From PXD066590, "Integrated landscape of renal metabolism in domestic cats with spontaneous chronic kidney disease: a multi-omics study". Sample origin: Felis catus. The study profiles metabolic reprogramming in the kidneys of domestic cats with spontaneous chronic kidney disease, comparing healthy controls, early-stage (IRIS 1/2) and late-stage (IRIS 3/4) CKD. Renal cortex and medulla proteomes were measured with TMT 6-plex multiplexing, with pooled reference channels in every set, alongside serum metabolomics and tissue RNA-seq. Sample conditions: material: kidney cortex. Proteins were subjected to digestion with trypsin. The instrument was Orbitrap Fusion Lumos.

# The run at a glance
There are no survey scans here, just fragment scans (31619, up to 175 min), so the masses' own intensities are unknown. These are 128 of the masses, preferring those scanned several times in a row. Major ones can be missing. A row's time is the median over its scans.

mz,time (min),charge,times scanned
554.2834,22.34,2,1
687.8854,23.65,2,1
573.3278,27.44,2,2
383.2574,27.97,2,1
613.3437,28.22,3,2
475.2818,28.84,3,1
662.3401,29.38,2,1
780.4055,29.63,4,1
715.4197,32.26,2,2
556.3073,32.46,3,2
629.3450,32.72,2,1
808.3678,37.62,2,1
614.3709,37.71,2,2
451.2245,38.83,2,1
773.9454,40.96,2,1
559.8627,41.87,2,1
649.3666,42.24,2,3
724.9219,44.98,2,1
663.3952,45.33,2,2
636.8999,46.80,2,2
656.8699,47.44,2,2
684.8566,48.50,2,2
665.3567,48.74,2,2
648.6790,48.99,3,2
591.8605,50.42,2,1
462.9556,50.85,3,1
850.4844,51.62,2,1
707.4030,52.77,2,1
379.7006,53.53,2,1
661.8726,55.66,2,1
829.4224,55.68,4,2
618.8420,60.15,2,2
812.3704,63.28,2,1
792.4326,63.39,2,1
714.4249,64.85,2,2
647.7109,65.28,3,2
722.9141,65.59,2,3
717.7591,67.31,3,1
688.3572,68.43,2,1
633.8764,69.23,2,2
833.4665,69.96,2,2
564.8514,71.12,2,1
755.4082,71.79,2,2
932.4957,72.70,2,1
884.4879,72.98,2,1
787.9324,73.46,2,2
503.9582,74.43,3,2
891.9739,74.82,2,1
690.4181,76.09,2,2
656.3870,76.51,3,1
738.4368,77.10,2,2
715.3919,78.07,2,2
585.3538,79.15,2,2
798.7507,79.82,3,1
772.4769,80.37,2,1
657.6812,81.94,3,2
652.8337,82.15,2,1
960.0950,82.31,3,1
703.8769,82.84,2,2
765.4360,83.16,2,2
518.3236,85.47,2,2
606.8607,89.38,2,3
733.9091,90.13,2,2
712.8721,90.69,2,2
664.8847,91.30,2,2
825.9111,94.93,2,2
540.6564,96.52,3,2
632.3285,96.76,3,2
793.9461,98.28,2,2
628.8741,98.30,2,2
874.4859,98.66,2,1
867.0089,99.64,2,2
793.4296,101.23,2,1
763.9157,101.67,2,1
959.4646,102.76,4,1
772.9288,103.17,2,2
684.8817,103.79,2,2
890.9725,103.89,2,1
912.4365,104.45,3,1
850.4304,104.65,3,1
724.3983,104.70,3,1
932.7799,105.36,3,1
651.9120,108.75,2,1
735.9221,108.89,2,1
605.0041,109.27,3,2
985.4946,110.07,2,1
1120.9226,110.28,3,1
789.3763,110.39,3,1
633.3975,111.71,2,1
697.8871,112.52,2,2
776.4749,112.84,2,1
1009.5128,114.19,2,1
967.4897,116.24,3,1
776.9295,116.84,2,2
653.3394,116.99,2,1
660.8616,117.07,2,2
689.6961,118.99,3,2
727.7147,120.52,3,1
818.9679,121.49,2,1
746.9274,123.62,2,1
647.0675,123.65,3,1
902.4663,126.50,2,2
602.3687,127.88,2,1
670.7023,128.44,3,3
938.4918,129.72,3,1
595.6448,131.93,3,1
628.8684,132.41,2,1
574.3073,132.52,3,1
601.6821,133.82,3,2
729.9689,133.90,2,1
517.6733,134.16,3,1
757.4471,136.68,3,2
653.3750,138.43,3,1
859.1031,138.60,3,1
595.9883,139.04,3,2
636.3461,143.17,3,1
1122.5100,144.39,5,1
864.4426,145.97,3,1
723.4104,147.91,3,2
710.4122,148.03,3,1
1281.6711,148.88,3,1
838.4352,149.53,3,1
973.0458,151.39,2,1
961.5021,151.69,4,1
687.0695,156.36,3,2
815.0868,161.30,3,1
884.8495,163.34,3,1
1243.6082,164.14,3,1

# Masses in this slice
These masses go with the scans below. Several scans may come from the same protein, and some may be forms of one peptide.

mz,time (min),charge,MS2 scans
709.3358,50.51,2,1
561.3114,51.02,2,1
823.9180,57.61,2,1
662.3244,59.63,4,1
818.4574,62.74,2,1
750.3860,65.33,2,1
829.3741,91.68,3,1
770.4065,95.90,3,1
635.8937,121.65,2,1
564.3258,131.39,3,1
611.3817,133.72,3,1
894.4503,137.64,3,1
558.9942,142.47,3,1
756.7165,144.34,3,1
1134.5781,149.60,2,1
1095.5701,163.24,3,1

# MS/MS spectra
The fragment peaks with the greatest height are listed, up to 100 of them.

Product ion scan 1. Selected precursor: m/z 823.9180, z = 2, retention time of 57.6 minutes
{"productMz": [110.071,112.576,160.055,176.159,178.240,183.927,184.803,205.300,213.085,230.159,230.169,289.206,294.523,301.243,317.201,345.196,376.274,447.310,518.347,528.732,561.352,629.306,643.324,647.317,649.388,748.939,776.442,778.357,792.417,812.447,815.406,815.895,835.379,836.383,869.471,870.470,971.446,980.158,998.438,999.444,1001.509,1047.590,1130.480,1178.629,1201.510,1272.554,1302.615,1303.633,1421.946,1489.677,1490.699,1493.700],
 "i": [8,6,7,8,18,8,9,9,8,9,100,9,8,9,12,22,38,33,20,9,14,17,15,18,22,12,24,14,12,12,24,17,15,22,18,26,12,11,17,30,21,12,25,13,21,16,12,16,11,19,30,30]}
Call: (tmt)-DNSTMGYMAAK(tmt), 99%
Source protein: Heat shock protein 90 alpha family class A member 1 (HSP90AA1, A0ABI7XXT9)
Marked peaks:
intact tag: 230.169
a1: 317.201
b1: 345.196
y1: 376.274
y2: 447.310
y3: 518.347
b4-H2O: 629.306
b4: 647.317
y4: 649.388
b5: 778.357
y5: 812.447
prec-NH3^2: 815.406
b6: 835.379
y6: 869.471
b7: 998.438

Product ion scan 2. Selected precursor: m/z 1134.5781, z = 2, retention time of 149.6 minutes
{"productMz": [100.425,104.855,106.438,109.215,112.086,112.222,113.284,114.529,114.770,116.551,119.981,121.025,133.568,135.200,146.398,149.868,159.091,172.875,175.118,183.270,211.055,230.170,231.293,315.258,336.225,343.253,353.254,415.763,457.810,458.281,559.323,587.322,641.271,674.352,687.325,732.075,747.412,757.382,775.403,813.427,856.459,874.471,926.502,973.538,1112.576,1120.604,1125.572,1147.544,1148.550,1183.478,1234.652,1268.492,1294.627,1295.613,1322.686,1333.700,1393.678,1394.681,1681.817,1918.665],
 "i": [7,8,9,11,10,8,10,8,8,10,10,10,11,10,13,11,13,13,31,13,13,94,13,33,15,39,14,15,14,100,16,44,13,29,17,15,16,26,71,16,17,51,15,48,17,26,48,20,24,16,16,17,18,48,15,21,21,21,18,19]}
Call: (tmt)-LDESTVVFNSLEQGTWGR with an M+1 precursor, 99%
Source protein: Galectin (A0ABI8AAP9)
Marked peaks:
imm R-NH3: 112.086
imm W: 159.091
y1: 175.118
intact tag: 230.170
a1: 315.258
b1: 343.253
b2: 458.281
a3: 559.323
b3: 587.322
b4: 674.352
y6-NH3: 687.325
a5: 747.412
b5: 775.403
b6-H2O: 856.459
b6: 874.471
b7: 973.538
b8: 1120.604
prec-NH3^2: 1125.572
y10: 1147.544
y10 isotope: 1148.550
b9: 1234.652
y11: 1294.627
y12: 1393.678
y12 isotope: 1394.681

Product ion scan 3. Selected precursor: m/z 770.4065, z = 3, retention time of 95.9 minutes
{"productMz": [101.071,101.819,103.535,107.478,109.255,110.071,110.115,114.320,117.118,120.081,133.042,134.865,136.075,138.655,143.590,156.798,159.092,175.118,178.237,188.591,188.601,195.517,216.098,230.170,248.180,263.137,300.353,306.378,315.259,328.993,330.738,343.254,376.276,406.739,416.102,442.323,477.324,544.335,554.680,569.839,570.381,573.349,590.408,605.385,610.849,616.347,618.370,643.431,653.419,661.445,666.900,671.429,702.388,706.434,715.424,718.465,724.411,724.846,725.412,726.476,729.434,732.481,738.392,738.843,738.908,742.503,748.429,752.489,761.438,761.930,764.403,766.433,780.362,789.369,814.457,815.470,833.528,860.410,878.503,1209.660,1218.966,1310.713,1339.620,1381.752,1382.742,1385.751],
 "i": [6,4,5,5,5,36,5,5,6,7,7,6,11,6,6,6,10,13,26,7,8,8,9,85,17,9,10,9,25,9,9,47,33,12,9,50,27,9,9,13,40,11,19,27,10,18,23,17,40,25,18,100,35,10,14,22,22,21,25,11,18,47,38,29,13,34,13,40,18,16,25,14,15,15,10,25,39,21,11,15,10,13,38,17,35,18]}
Call: (tmt)-IVYIC(cam)C(cam)GEDHTAALTK(tmt), 99%
Source protein: HECT domain-containing protein (HERC4, A0ABI7Z8A8)
Marked peaks:
imm H: 110.071
imm C(cam): 133.042
imm Y: 136.075
intact tag: 230.170
a1: 315.259
b1: 343.254
y1: 376.276
b2: 442.323
y2: 477.324
y3: 590.408
b3: 605.385
y4-H2O: 643.431
y4: 661.445
b4: 718.465
y5: 732.481
b10^2: 738.843
prec-H2O^3: 764.403
b11-H2O^2: 780.362
b11^2: 789.369
y6: 833.528
b13^2: 860.410
b5: 878.503
b9: 1339.620

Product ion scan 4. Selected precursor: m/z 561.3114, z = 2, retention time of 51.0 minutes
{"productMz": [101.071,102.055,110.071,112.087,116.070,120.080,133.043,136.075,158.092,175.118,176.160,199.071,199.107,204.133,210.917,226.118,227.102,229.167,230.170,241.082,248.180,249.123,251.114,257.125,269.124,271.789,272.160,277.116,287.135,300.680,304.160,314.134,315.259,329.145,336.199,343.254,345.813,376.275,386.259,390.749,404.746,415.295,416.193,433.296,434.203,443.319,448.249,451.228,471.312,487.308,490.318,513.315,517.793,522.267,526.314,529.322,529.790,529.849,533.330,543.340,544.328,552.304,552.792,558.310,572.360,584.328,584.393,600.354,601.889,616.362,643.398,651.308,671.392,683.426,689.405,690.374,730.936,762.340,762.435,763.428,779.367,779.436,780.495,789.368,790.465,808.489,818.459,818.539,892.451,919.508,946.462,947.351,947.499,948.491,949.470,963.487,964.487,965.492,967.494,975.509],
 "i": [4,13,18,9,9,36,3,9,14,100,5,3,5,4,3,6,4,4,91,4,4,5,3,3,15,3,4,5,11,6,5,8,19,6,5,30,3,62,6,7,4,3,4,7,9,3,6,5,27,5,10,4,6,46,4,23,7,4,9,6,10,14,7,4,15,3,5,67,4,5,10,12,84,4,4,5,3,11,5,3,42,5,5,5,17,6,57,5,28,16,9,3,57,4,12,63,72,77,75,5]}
Call: (tmt)-LQEAFER, 99%
Source protein: 55 kDa erythrocyte membrane protein (MPP1, A0ABI7VTB0)
Marked peaks:
imm Q: 101.071
imm E: 102.055
imm R-NH3: 112.087
imm F: 120.080
y1-NH3: 158.092
y1: 175.118
intact tag: 230.170
FE-CO internal: 249.123
FE internal: 277.116
y2-NH3: 287.135
y2: 304.160
a1: 315.259
QEA internal: 329.145
b1: 343.254
y3-NH3: 434.203
a2: 443.319
y3: 451.228
b2: 471.312
y4: 522.267
prec-H2O^2: 552.304
prec-NH3^2: 552.792
a3: 572.360
b3: 600.354
a4: 643.398
y5: 651.308
b4: 671.392
y6-NH3: 762.340
y6: 779.367
a5: 790.465
b5: 818.459
a6: 919.508
b6: 947.499

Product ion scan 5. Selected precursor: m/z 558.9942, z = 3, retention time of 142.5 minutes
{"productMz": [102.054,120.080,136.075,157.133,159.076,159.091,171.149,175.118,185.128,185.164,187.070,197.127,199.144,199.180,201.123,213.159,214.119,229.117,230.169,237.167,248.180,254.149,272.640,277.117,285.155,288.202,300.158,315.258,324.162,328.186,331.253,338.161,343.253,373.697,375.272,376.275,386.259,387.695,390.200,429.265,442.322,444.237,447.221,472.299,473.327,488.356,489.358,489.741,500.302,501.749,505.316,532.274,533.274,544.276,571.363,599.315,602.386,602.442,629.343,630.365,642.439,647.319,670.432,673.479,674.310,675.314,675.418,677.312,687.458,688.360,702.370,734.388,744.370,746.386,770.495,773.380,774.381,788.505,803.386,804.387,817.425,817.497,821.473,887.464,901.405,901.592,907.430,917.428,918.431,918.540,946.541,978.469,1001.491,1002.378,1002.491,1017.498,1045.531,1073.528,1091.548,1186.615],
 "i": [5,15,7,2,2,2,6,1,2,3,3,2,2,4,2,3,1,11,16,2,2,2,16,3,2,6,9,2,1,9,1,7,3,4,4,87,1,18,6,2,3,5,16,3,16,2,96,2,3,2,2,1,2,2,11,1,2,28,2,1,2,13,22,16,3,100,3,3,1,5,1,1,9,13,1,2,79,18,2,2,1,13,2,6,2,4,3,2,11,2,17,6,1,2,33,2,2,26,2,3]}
Call: (tmt)-C(cam)GPMVLDALIK(tmt), 99%
Source protein: Succinate dehydrogenase [ubiquinone] iron-sulfur subunit, mitochondrial (SDHB, A0ABI7ZAK4)
Marked peaks:
AL-CO internal: 157.133
DA-CO internal: 159.076
AL internal: 185.128
VL-CO internal: 185.164
DA internal: 187.070
LD-CO internal: 201.123
VL internal: 213.159
LD internal: 229.117
intact tag: 230.169
VLD internal: 328.186
y1: 376.275
b1: 390.200
y10^3: 429.265
b2: 447.221
y2: 489.358
b3: 544.276
y3: 602.442
a4: 647.319
y4: 673.479
b4: 675.314
a5: 746.386
y5-H2O: 770.495
b5: 774.381
y5: 788.505
b6: 887.464
y6: 901.592
b7: 1002.491
a8: 1045.531
b8: 1073.528
b9: 1186.615

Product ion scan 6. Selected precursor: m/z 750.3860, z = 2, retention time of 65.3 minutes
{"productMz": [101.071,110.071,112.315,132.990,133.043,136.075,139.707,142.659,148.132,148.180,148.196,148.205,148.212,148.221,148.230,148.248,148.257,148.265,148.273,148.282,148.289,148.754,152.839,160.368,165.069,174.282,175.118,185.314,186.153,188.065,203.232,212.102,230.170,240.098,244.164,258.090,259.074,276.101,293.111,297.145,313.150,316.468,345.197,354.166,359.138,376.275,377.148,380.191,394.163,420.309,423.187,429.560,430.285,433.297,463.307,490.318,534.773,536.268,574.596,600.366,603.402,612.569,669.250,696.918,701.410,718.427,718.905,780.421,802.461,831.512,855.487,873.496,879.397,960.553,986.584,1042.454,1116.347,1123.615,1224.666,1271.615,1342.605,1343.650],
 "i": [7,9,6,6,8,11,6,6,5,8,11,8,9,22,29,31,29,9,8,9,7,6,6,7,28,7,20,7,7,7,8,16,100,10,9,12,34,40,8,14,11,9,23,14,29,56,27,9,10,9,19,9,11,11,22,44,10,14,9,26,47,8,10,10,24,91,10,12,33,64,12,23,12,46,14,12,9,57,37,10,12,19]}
Call: M(ox)QTYEIDLNK(tmt), 99%
Source protein: Succinate dehydrogenase [ubiquinone] iron-sulfur subunit, mitochondrial (SDHB, A0ABI7ZAK4)
Marked peaks:
imm Q: 101.071
imm Y: 136.075
b2-CH4SO: 212.102
intact tag: 230.170
b2-H2O: 258.090
b2-NH3: 259.074
b2: 276.101
YE internal: 293.111
b3-CH4SO: 313.150
b3-H2O: 359.138
y1: 376.275
b3: 377.148
TYE internal: 394.163
y2: 490.318
y3: 603.402
b5: 669.250
y4: 718.427
y5: 831.512
y6: 960.553
y7: 1123.615
y8: 1224.666

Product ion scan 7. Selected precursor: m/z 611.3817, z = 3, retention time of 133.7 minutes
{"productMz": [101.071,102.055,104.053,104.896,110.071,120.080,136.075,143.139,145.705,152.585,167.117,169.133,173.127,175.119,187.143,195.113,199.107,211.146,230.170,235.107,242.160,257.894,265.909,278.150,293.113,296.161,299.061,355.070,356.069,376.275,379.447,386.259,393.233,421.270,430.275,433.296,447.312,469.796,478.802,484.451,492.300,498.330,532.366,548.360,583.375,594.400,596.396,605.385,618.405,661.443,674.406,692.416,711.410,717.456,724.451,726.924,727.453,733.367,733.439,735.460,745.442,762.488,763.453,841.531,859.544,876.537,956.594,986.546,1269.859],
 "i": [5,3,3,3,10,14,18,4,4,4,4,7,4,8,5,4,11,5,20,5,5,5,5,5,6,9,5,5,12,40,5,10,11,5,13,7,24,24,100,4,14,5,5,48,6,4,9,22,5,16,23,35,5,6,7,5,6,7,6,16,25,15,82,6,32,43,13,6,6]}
Call: (tmt)-YVISAIPPTLTAK(tmt), 99%
Source protein: Amine oxidase (MAOA, A0ABI7VTN5)
Marked peaks:
imm Y: 136.075
PP-CO internal: 167.117
PP internal: 195.113
PT internal: 199.107
IP internal: 211.146
intact tag: 230.170
PPT-H2O internal: 278.150
PPT internal: 296.161
y1: 376.275
b1: 393.233
y6-H2O^2: 421.270
y6^2: 430.275
y2: 447.312
y7-H2O^2: 469.796
y7^2: 478.802
b2: 492.300
y3: 548.360
b3: 605.385
y4: 661.443
b4-H2O: 674.406
b4: 692.416
a5: 735.460
b5-H2O: 745.442
y5: 762.488
b5: 763.453
y6-H2O: 841.531
y6: 859.544
b6: 876.537
y7: 956.594

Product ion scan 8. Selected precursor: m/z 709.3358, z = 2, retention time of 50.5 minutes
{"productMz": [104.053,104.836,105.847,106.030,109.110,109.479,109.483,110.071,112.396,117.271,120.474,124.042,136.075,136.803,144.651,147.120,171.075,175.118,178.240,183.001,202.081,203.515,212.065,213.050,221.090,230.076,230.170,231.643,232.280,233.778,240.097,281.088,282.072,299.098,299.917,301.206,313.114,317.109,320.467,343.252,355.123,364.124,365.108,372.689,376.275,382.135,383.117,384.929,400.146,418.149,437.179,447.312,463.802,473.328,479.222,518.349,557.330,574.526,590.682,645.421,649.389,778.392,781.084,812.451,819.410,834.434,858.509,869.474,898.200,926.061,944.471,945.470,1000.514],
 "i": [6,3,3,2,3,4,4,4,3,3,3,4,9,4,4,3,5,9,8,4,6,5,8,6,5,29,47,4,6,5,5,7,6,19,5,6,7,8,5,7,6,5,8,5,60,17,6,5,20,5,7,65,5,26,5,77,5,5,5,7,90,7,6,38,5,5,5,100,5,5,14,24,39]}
Compared with scan 1, the neutral mass is about 229.16 Da lighter. The peaks in common include scan 1's y1, y2, y3, y4, y5 and y6.
Call: DNSTMGYMAAK(tmt), 99%
Source protein: Heat shock protein 90 alpha family class A member 1 (HSP90AA1, A0ABI7XXT9)
Marked peaks:
imm M: 104.053
imm Y: 136.075
a2: 202.081
b2-H2O: 212.065
b2-NH3: 213.050
GY internal: 221.090
b2: 230.076
intact tag: 230.170
b3-H2O: 299.098
b3: 317.109
y1: 376.275
b4-H2O: 400.146
y2: 447.312
y3: 518.349
y4: 649.389
y5: 812.451
y6: 869.474
y7: 1000.514

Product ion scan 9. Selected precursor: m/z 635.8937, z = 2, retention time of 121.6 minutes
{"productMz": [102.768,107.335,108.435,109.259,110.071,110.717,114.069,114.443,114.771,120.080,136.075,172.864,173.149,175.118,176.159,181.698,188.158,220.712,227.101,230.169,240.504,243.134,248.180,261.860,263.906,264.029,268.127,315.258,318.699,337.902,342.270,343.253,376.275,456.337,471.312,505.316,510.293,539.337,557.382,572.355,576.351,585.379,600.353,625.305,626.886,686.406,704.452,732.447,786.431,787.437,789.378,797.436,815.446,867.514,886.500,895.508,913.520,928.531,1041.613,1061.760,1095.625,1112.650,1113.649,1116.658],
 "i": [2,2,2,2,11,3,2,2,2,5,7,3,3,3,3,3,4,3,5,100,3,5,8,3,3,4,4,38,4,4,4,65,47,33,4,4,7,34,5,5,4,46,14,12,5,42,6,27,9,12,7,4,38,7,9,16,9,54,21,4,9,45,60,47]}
Call: no confident match

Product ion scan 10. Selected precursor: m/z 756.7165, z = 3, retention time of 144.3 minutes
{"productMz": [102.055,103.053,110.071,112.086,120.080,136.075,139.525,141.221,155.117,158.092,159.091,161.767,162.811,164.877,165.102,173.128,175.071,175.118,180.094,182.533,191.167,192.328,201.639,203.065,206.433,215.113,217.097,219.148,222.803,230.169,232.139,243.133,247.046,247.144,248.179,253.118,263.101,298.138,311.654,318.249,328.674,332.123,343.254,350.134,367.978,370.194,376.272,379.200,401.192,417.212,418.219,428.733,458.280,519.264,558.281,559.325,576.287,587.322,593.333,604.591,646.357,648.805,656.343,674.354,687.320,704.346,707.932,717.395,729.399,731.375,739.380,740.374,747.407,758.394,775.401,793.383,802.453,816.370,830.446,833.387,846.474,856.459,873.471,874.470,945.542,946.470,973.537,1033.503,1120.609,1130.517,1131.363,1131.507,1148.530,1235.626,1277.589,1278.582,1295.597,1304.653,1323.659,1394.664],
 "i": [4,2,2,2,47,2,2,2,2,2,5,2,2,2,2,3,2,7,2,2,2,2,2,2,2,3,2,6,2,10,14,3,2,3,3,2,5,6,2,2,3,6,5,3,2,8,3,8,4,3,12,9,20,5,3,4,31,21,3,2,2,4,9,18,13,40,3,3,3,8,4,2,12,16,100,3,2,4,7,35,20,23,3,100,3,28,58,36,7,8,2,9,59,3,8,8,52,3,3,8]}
Call: (tmt)-LDESTVVFN(deam)SLEQGTWGR, 99%
Source protein: Galectin (A0ABI8AAP9)
Marked peaks:
imm E: 102.055
imm R-NH3: 112.086
imm F: 120.080
y1-NH3: 158.092
imm W: 159.091
N(deam)S-CO internal: 175.071
y1: 175.118
N(deam)S internal: 203.065
y2-NH3: 215.113
VF-CO internal: 219.148
intact tag: 230.169
y2: 232.139
LE internal: 243.133
VF internal: 247.144
FN(deam) internal: 263.101
FN(deam)S-H2O internal: 332.123
b1: 343.254
FN(deam)S internal: 350.134
y3-NH3: 401.192
y3: 418.219
b2: 458.280
y4: 519.264
y5-H2O: 558.281
a3: 559.325
y5: 576.287
b3: 587.322
a4: 646.357
b4-H2O: 656.343
b4: 674.354
y6-NH3: 687.320
y6: 704.346
a5: 747.407
b5: 775.401
y7: 833.387
a6: 846.474
b6-H2O: 856.459
b6: 874.470
a7: 945.542
y8: 946.470
b7: 973.537
y9: 1033.503
b8: 1120.609
y10-H2O: 1130.517
y10-NH3: 1131.507
y10: 1148.530
b9: 1235.626
y11-H2O: 1277.589
y11-NH3: 1278.582
y11: 1295.597
b10-H2O: 1304.653
y12: 1394.664

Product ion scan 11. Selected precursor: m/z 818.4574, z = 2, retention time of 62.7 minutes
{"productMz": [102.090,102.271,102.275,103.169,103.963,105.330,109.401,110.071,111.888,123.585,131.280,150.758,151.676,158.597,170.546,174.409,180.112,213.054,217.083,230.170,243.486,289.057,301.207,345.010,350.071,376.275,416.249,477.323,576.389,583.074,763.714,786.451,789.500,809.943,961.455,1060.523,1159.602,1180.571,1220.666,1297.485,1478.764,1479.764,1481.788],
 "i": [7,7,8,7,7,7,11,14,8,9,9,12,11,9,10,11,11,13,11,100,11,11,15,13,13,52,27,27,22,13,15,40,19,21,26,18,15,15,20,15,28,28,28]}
Call: (tmt)-WSESQNVVTK(tmt), 99%
Source protein: Coiled-coil domain-containing protein 43 (CCDC43, A0ABI7ZNJ7)
Marked peaks:
intact tag: 230.170
y1: 376.275
b1: 416.249
y2: 477.323
y3: 576.389
y5: 789.500
prec-NH3^2: 809.943
b6: 961.455
b7: 1060.523
b8: 1159.602
y9: 1220.666

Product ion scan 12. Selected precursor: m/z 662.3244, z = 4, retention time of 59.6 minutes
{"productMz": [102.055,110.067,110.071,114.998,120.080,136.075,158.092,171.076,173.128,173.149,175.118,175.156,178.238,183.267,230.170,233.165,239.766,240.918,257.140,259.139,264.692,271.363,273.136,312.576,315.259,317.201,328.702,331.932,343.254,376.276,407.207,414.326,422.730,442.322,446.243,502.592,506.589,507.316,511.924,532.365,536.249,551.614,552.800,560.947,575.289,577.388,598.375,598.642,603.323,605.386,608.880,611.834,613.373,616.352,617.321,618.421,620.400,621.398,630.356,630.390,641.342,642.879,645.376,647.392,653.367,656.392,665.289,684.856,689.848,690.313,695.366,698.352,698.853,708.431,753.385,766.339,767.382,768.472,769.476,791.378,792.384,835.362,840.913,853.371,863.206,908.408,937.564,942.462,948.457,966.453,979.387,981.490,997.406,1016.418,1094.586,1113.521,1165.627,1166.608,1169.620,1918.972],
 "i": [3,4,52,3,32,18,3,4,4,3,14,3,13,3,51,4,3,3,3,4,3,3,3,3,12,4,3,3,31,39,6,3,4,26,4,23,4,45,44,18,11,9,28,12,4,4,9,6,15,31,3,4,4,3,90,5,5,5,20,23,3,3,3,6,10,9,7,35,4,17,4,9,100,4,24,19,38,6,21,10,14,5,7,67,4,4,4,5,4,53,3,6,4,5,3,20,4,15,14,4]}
Call: (tmt)-SEEDGK(tmt)EYHFISTEEMTR, 99%
Source protein: 55 kDa erythrocyte membrane protein (MPP1, A0ABI7VTB0)
Marked peaks:
imm E: 102.055
imm H: 110.071
imm F: 120.080
imm Y: 136.075
y1-NH3: 158.092
y1: 175.118
intact tag: 230.170
y2-NH3: 259.139
b1: 317.201
y3: 407.207
b2: 446.243
b9^3: 511.924
y4: 536.249
b6^2: 552.800
b10^3: 560.947
b3: 575.289
b11^3: 598.642
b7^2: 617.321
y5: 665.289
b8-H2O^2: 689.848
b4: 690.313
b8^2: 698.853
y6: 766.339
b9^2: 767.382
y7-H2O: 835.362
b10^2: 840.913
y7: 853.371
y8: 966.453
y9: 1113.521

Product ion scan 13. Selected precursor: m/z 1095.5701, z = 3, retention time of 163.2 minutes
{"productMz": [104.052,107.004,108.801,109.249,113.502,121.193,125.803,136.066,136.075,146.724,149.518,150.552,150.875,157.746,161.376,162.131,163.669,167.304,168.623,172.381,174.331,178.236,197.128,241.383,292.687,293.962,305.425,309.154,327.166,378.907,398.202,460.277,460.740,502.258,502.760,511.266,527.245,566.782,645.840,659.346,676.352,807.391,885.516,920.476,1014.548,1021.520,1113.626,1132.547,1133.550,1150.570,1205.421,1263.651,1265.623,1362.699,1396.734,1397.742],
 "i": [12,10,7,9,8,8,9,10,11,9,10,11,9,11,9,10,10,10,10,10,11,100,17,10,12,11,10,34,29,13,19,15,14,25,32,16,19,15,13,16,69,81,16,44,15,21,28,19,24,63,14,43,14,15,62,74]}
Call: (tmt)-VMSEMLTELVPTQAEPADVELLQELNR, 99%
Source protein: Target of myb1 membrane trafficking protein (TOM1, A0ABI7Z3R3)
Marked peaks:
imm M: 104.052
VP internal: 197.128
PTQ-H2O internal: 309.154
PTQ internal: 327.166
PTQA internal: 398.202
b2: 460.277
PTQAE internal: 527.245
y5: 659.346
b4: 676.352
b5: 807.391
y7: 885.516
b6: 920.476
y8: 1014.548
b7: 1021.520
y9: 1113.626
b8-H2O: 1132.547
b8-H2O isotope: 1133.550
b8: 1150.570
b9: 1263.651
b10: 1362.699
y12: 1396.734
y12 isotope: 1397.742

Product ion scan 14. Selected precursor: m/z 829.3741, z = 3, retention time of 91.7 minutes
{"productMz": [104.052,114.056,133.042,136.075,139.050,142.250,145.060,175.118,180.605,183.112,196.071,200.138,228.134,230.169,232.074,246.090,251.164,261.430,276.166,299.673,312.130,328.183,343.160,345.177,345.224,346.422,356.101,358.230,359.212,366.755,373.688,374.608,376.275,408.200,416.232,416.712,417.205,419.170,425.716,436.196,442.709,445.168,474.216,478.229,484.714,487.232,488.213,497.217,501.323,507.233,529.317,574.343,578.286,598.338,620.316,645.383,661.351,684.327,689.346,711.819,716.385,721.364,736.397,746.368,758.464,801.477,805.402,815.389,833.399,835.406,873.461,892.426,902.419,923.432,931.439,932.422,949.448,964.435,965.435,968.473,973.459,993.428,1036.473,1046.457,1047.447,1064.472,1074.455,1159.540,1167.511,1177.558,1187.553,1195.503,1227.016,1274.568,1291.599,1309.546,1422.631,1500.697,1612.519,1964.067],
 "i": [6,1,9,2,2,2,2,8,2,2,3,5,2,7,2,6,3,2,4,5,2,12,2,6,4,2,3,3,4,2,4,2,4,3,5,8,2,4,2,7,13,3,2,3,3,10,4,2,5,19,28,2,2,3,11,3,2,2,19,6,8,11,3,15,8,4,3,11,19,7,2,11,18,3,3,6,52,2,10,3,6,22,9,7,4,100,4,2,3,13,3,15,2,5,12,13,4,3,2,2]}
Call: (tmt)-EGIC(cam)GSC(cam)AMNIN(deam)GGNTLAC(cam)TR, 90%
Source protein: Succinate dehydrogenase [ubiquinone] iron-sulfur subunit, mitochondrial (SDHB, A0ABI7ZAK4)
Marked peaks:
imm M: 104.052
imm C(cam): 133.042
GS internal: 145.060
y1: 175.118
NI-CO internal: 200.138
NI internal: 228.134
intact tag: 230.169
C(cam)A internal: 232.074
MN internal: 246.090
y2: 276.166
NIN(deam) internal: 343.160
b1: 359.212
b2: 416.232
y3-NH3: 419.170
y3: 436.196
a3: 501.323
y4: 507.233
b3: 529.317
y5: 620.316
a4: 661.351
b4: 689.346
y13^2: 711.819
y6: 721.364
b5: 746.368
a6: 805.402
b6-H2O: 815.389
b6: 833.399
y7: 835.406
y8: 892.426
y9-H2O: 931.439
y9-NH3: 932.422
y9: 949.448
a7: 965.435
b7: 993.428
a8: 1036.473
b8-H2O: 1046.457
y10-NH3: 1047.447
b8: 1064.472
y11-H2O: 1159.540
a9: 1167.511
y11: 1177.558
b9: 1195.503
y12-NH3: 1274.568
y12: 1291.599
b10: 1309.546
b11: 1422.631

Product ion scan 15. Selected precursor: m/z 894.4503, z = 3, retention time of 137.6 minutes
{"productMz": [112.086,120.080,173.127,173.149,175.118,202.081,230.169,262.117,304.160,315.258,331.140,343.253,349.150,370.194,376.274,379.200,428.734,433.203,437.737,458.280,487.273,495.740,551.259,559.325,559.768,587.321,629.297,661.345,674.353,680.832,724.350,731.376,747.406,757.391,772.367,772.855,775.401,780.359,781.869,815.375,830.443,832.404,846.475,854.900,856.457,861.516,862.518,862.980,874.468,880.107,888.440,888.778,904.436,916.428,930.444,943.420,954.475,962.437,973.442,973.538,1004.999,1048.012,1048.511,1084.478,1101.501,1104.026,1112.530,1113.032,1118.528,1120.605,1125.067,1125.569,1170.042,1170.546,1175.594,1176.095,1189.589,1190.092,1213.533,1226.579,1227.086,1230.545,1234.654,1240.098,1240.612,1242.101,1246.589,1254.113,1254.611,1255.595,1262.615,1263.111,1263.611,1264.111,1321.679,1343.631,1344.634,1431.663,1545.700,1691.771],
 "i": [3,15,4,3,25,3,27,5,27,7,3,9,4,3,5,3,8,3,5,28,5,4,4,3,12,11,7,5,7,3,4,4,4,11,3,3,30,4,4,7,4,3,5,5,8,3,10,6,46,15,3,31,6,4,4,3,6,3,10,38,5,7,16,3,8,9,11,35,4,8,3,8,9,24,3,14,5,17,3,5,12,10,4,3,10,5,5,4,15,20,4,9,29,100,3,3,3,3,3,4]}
Against scan 10, the neutral mass is about 413.20 Da heavier. The peaks in common include scan 10's b2, b3, b4, b5, b6, b7, b8 and y1.
Call: (tmt)-LDESTVVFNSLEQGTWGREER, 99%
Source protein: Galectin (A0ABI8AAP9)
Marked peaks:
imm R-NH3: 112.086
imm F: 120.080
y1: 175.118
NS internal: 202.081
intact tag: 230.169
FN internal: 262.117
y2: 304.160
a1: 315.258
FNS-H2O internal: 331.140
b1: 343.253
FNS internal: 349.150
y3: 433.203
b2: 458.280
y8^2: 495.740
y9-NH3^2: 551.259
a3: 559.325
y9^2: 559.768
b3: 587.321
y5-NH3: 629.297
b4: 674.353
y11^2: 680.832
y12^2: 724.350
a5: 747.406
b5-H2O: 757.391
y13-H2O^2: 772.367
y13-NH3^2: 772.855
b5: 775.401
y6-NH3: 815.375
y6: 832.404
a6: 846.475
y14^2: 854.900
b6-H2O: 856.457
b6: 874.468
prec-H2O^3: 888.440
prec-NH3^3: 888.778
y15^2: 904.436
y7-NH3: 916.428
y8-NH3: 973.442
b7: 973.538
y18^2: 1048.012
y18^2 isotope: 1048.511
y9-NH3: 1101.501
y19-NH3^2: 1104.026
y19^2: 1112.530
y9: 1118.528
b8: 1120.605
b18^2: 1125.067
b18^2 isotope: 1125.569
y20^2: 1170.042
y20^2 isotope: 1170.546
b19^2: 1189.589
y10-NH3: 1230.545
b9: 1234.654
b20^2: 1254.113
b10: 1321.679
y11-NH3: 1343.631
y11-NH3 isotope: 1344.634
y14-NH3: 1691.771

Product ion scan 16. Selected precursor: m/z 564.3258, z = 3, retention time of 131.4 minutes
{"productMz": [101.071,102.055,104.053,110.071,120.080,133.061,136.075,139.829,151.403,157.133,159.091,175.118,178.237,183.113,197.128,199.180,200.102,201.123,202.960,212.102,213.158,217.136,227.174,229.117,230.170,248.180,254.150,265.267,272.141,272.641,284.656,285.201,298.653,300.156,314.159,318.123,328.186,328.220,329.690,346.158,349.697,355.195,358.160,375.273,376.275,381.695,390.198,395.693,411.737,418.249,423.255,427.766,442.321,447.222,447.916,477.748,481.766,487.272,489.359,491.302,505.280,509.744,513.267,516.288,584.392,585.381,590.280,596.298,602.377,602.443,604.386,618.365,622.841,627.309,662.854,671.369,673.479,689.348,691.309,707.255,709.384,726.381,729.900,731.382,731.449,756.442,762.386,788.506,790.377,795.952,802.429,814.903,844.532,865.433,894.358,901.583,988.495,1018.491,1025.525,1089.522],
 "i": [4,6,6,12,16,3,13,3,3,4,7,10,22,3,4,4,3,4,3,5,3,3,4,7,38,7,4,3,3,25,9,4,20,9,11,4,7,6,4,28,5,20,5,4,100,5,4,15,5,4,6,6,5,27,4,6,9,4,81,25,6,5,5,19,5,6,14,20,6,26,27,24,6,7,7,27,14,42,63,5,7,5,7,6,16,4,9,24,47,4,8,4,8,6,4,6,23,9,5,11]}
Relative to scan 5, the neutral mass is about 15.99 Da heavier. Recurring here: scan 5's b1, b2, y1, y2, y3, y4, y5 and y6. Moved by the same mass: scan 5's b4 to 691.309, b5 to 790.377, b7 to 1018.491, b8 to 1089.522.
Call: (tmt)-C(cam)GPM(ox)VLDALIK(tmt), 99%
Source protein: Succinate dehydrogenase [ubiquinone] iron-sulfur subunit, mitochondrial (SDHB, A0ABI7ZAK4)
Marked peaks:
imm M: 104.053
intact tag: 230.170
LDA internal: 300.156
VLD internal: 328.186
y1: 376.275
b1: 390.198
b2: 447.222
y2: 489.359
y3: 602.443
b4-CH4SO: 627.309
y4: 673.479
b4: 691.309
b5-CH4SO: 726.381
a5: 762.386
y5: 788.506
b5: 790.377
y6: 901.583
b7: 1018.491
b8-CH4SO: 1025.525
b8: 1089.522

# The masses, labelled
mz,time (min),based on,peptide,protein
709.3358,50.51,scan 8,DNSTMGYMAAK(tmt),HSP90AA1
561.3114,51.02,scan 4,(tmt)-LQEAFER,MPP1
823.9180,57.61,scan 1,(tmt)-DNSTMGYMAAK(tmt),HSP90AA1
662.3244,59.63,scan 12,(tmt)-SEEDGK(tmt)EYHFISTEEMTR,MPP1
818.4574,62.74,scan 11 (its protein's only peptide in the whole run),(tmt)-WSESQNVVTK(tmt),CCDC43 (rests on one peptide)
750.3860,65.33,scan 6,M(ox)QTYEIDLNK(tmt),SDHB
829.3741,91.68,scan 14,(tmt)-EGIC(cam)GSC(cam)AMNIN(deam)GGNTLAC(cam)TR,SDHB
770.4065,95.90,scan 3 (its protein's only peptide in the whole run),(tmt)-IVYIC(cam)C(cam)GEDHTAALTK(tmt),HERC4 (rests on one peptide)
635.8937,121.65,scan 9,no label,-
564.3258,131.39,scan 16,(tmt)-C(cam)GPM(ox)VLDALIK(tmt),SDHB
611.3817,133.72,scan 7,(tmt)-YVISAIPPTLTAK(tmt),MAOA
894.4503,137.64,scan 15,(tmt)-LDESTVVFNSLEQGTWGREER,Galectin (A0ABI8AAP9)
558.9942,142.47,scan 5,(tmt)-C(cam)GPMVLDALIK(tmt),SDHB
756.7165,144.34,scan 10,(tmt)-LDESTVVFN(deam)SLEQGTWGR,Galectin (A0ABI8AAP9)
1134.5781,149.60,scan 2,(tmt)-LDESTVVFNSLEQGTWGR with an M+1 precursor,Galectin (A0ABI8AAP9)
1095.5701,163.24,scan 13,(tmt)-VMSEMLTELVPTQAEPADVELLQELNR,TOM1

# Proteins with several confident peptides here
- Scans 2, 10 and 15: 2 peptides of Galectin (A0ABI8AAP9). These scans cover residues 58-78 of its 166 residues.
- Scans 4 and 12: 2 peptides of 55 kDa erythrocyte membrane protein (MPP1, A0ABI7VTB0). These scans cover residues 324-341 and 446-452 of its 466 residues.
- Scans 5, 6, 14 and 16: 3 peptides of Succinate dehydrogenase [ubiquinone] iron-sulfur subunit, mitochondrial (SDHB, A0ABI7ZAK4). These scans cover residues 59-79 and 96-116 of its 296 residues.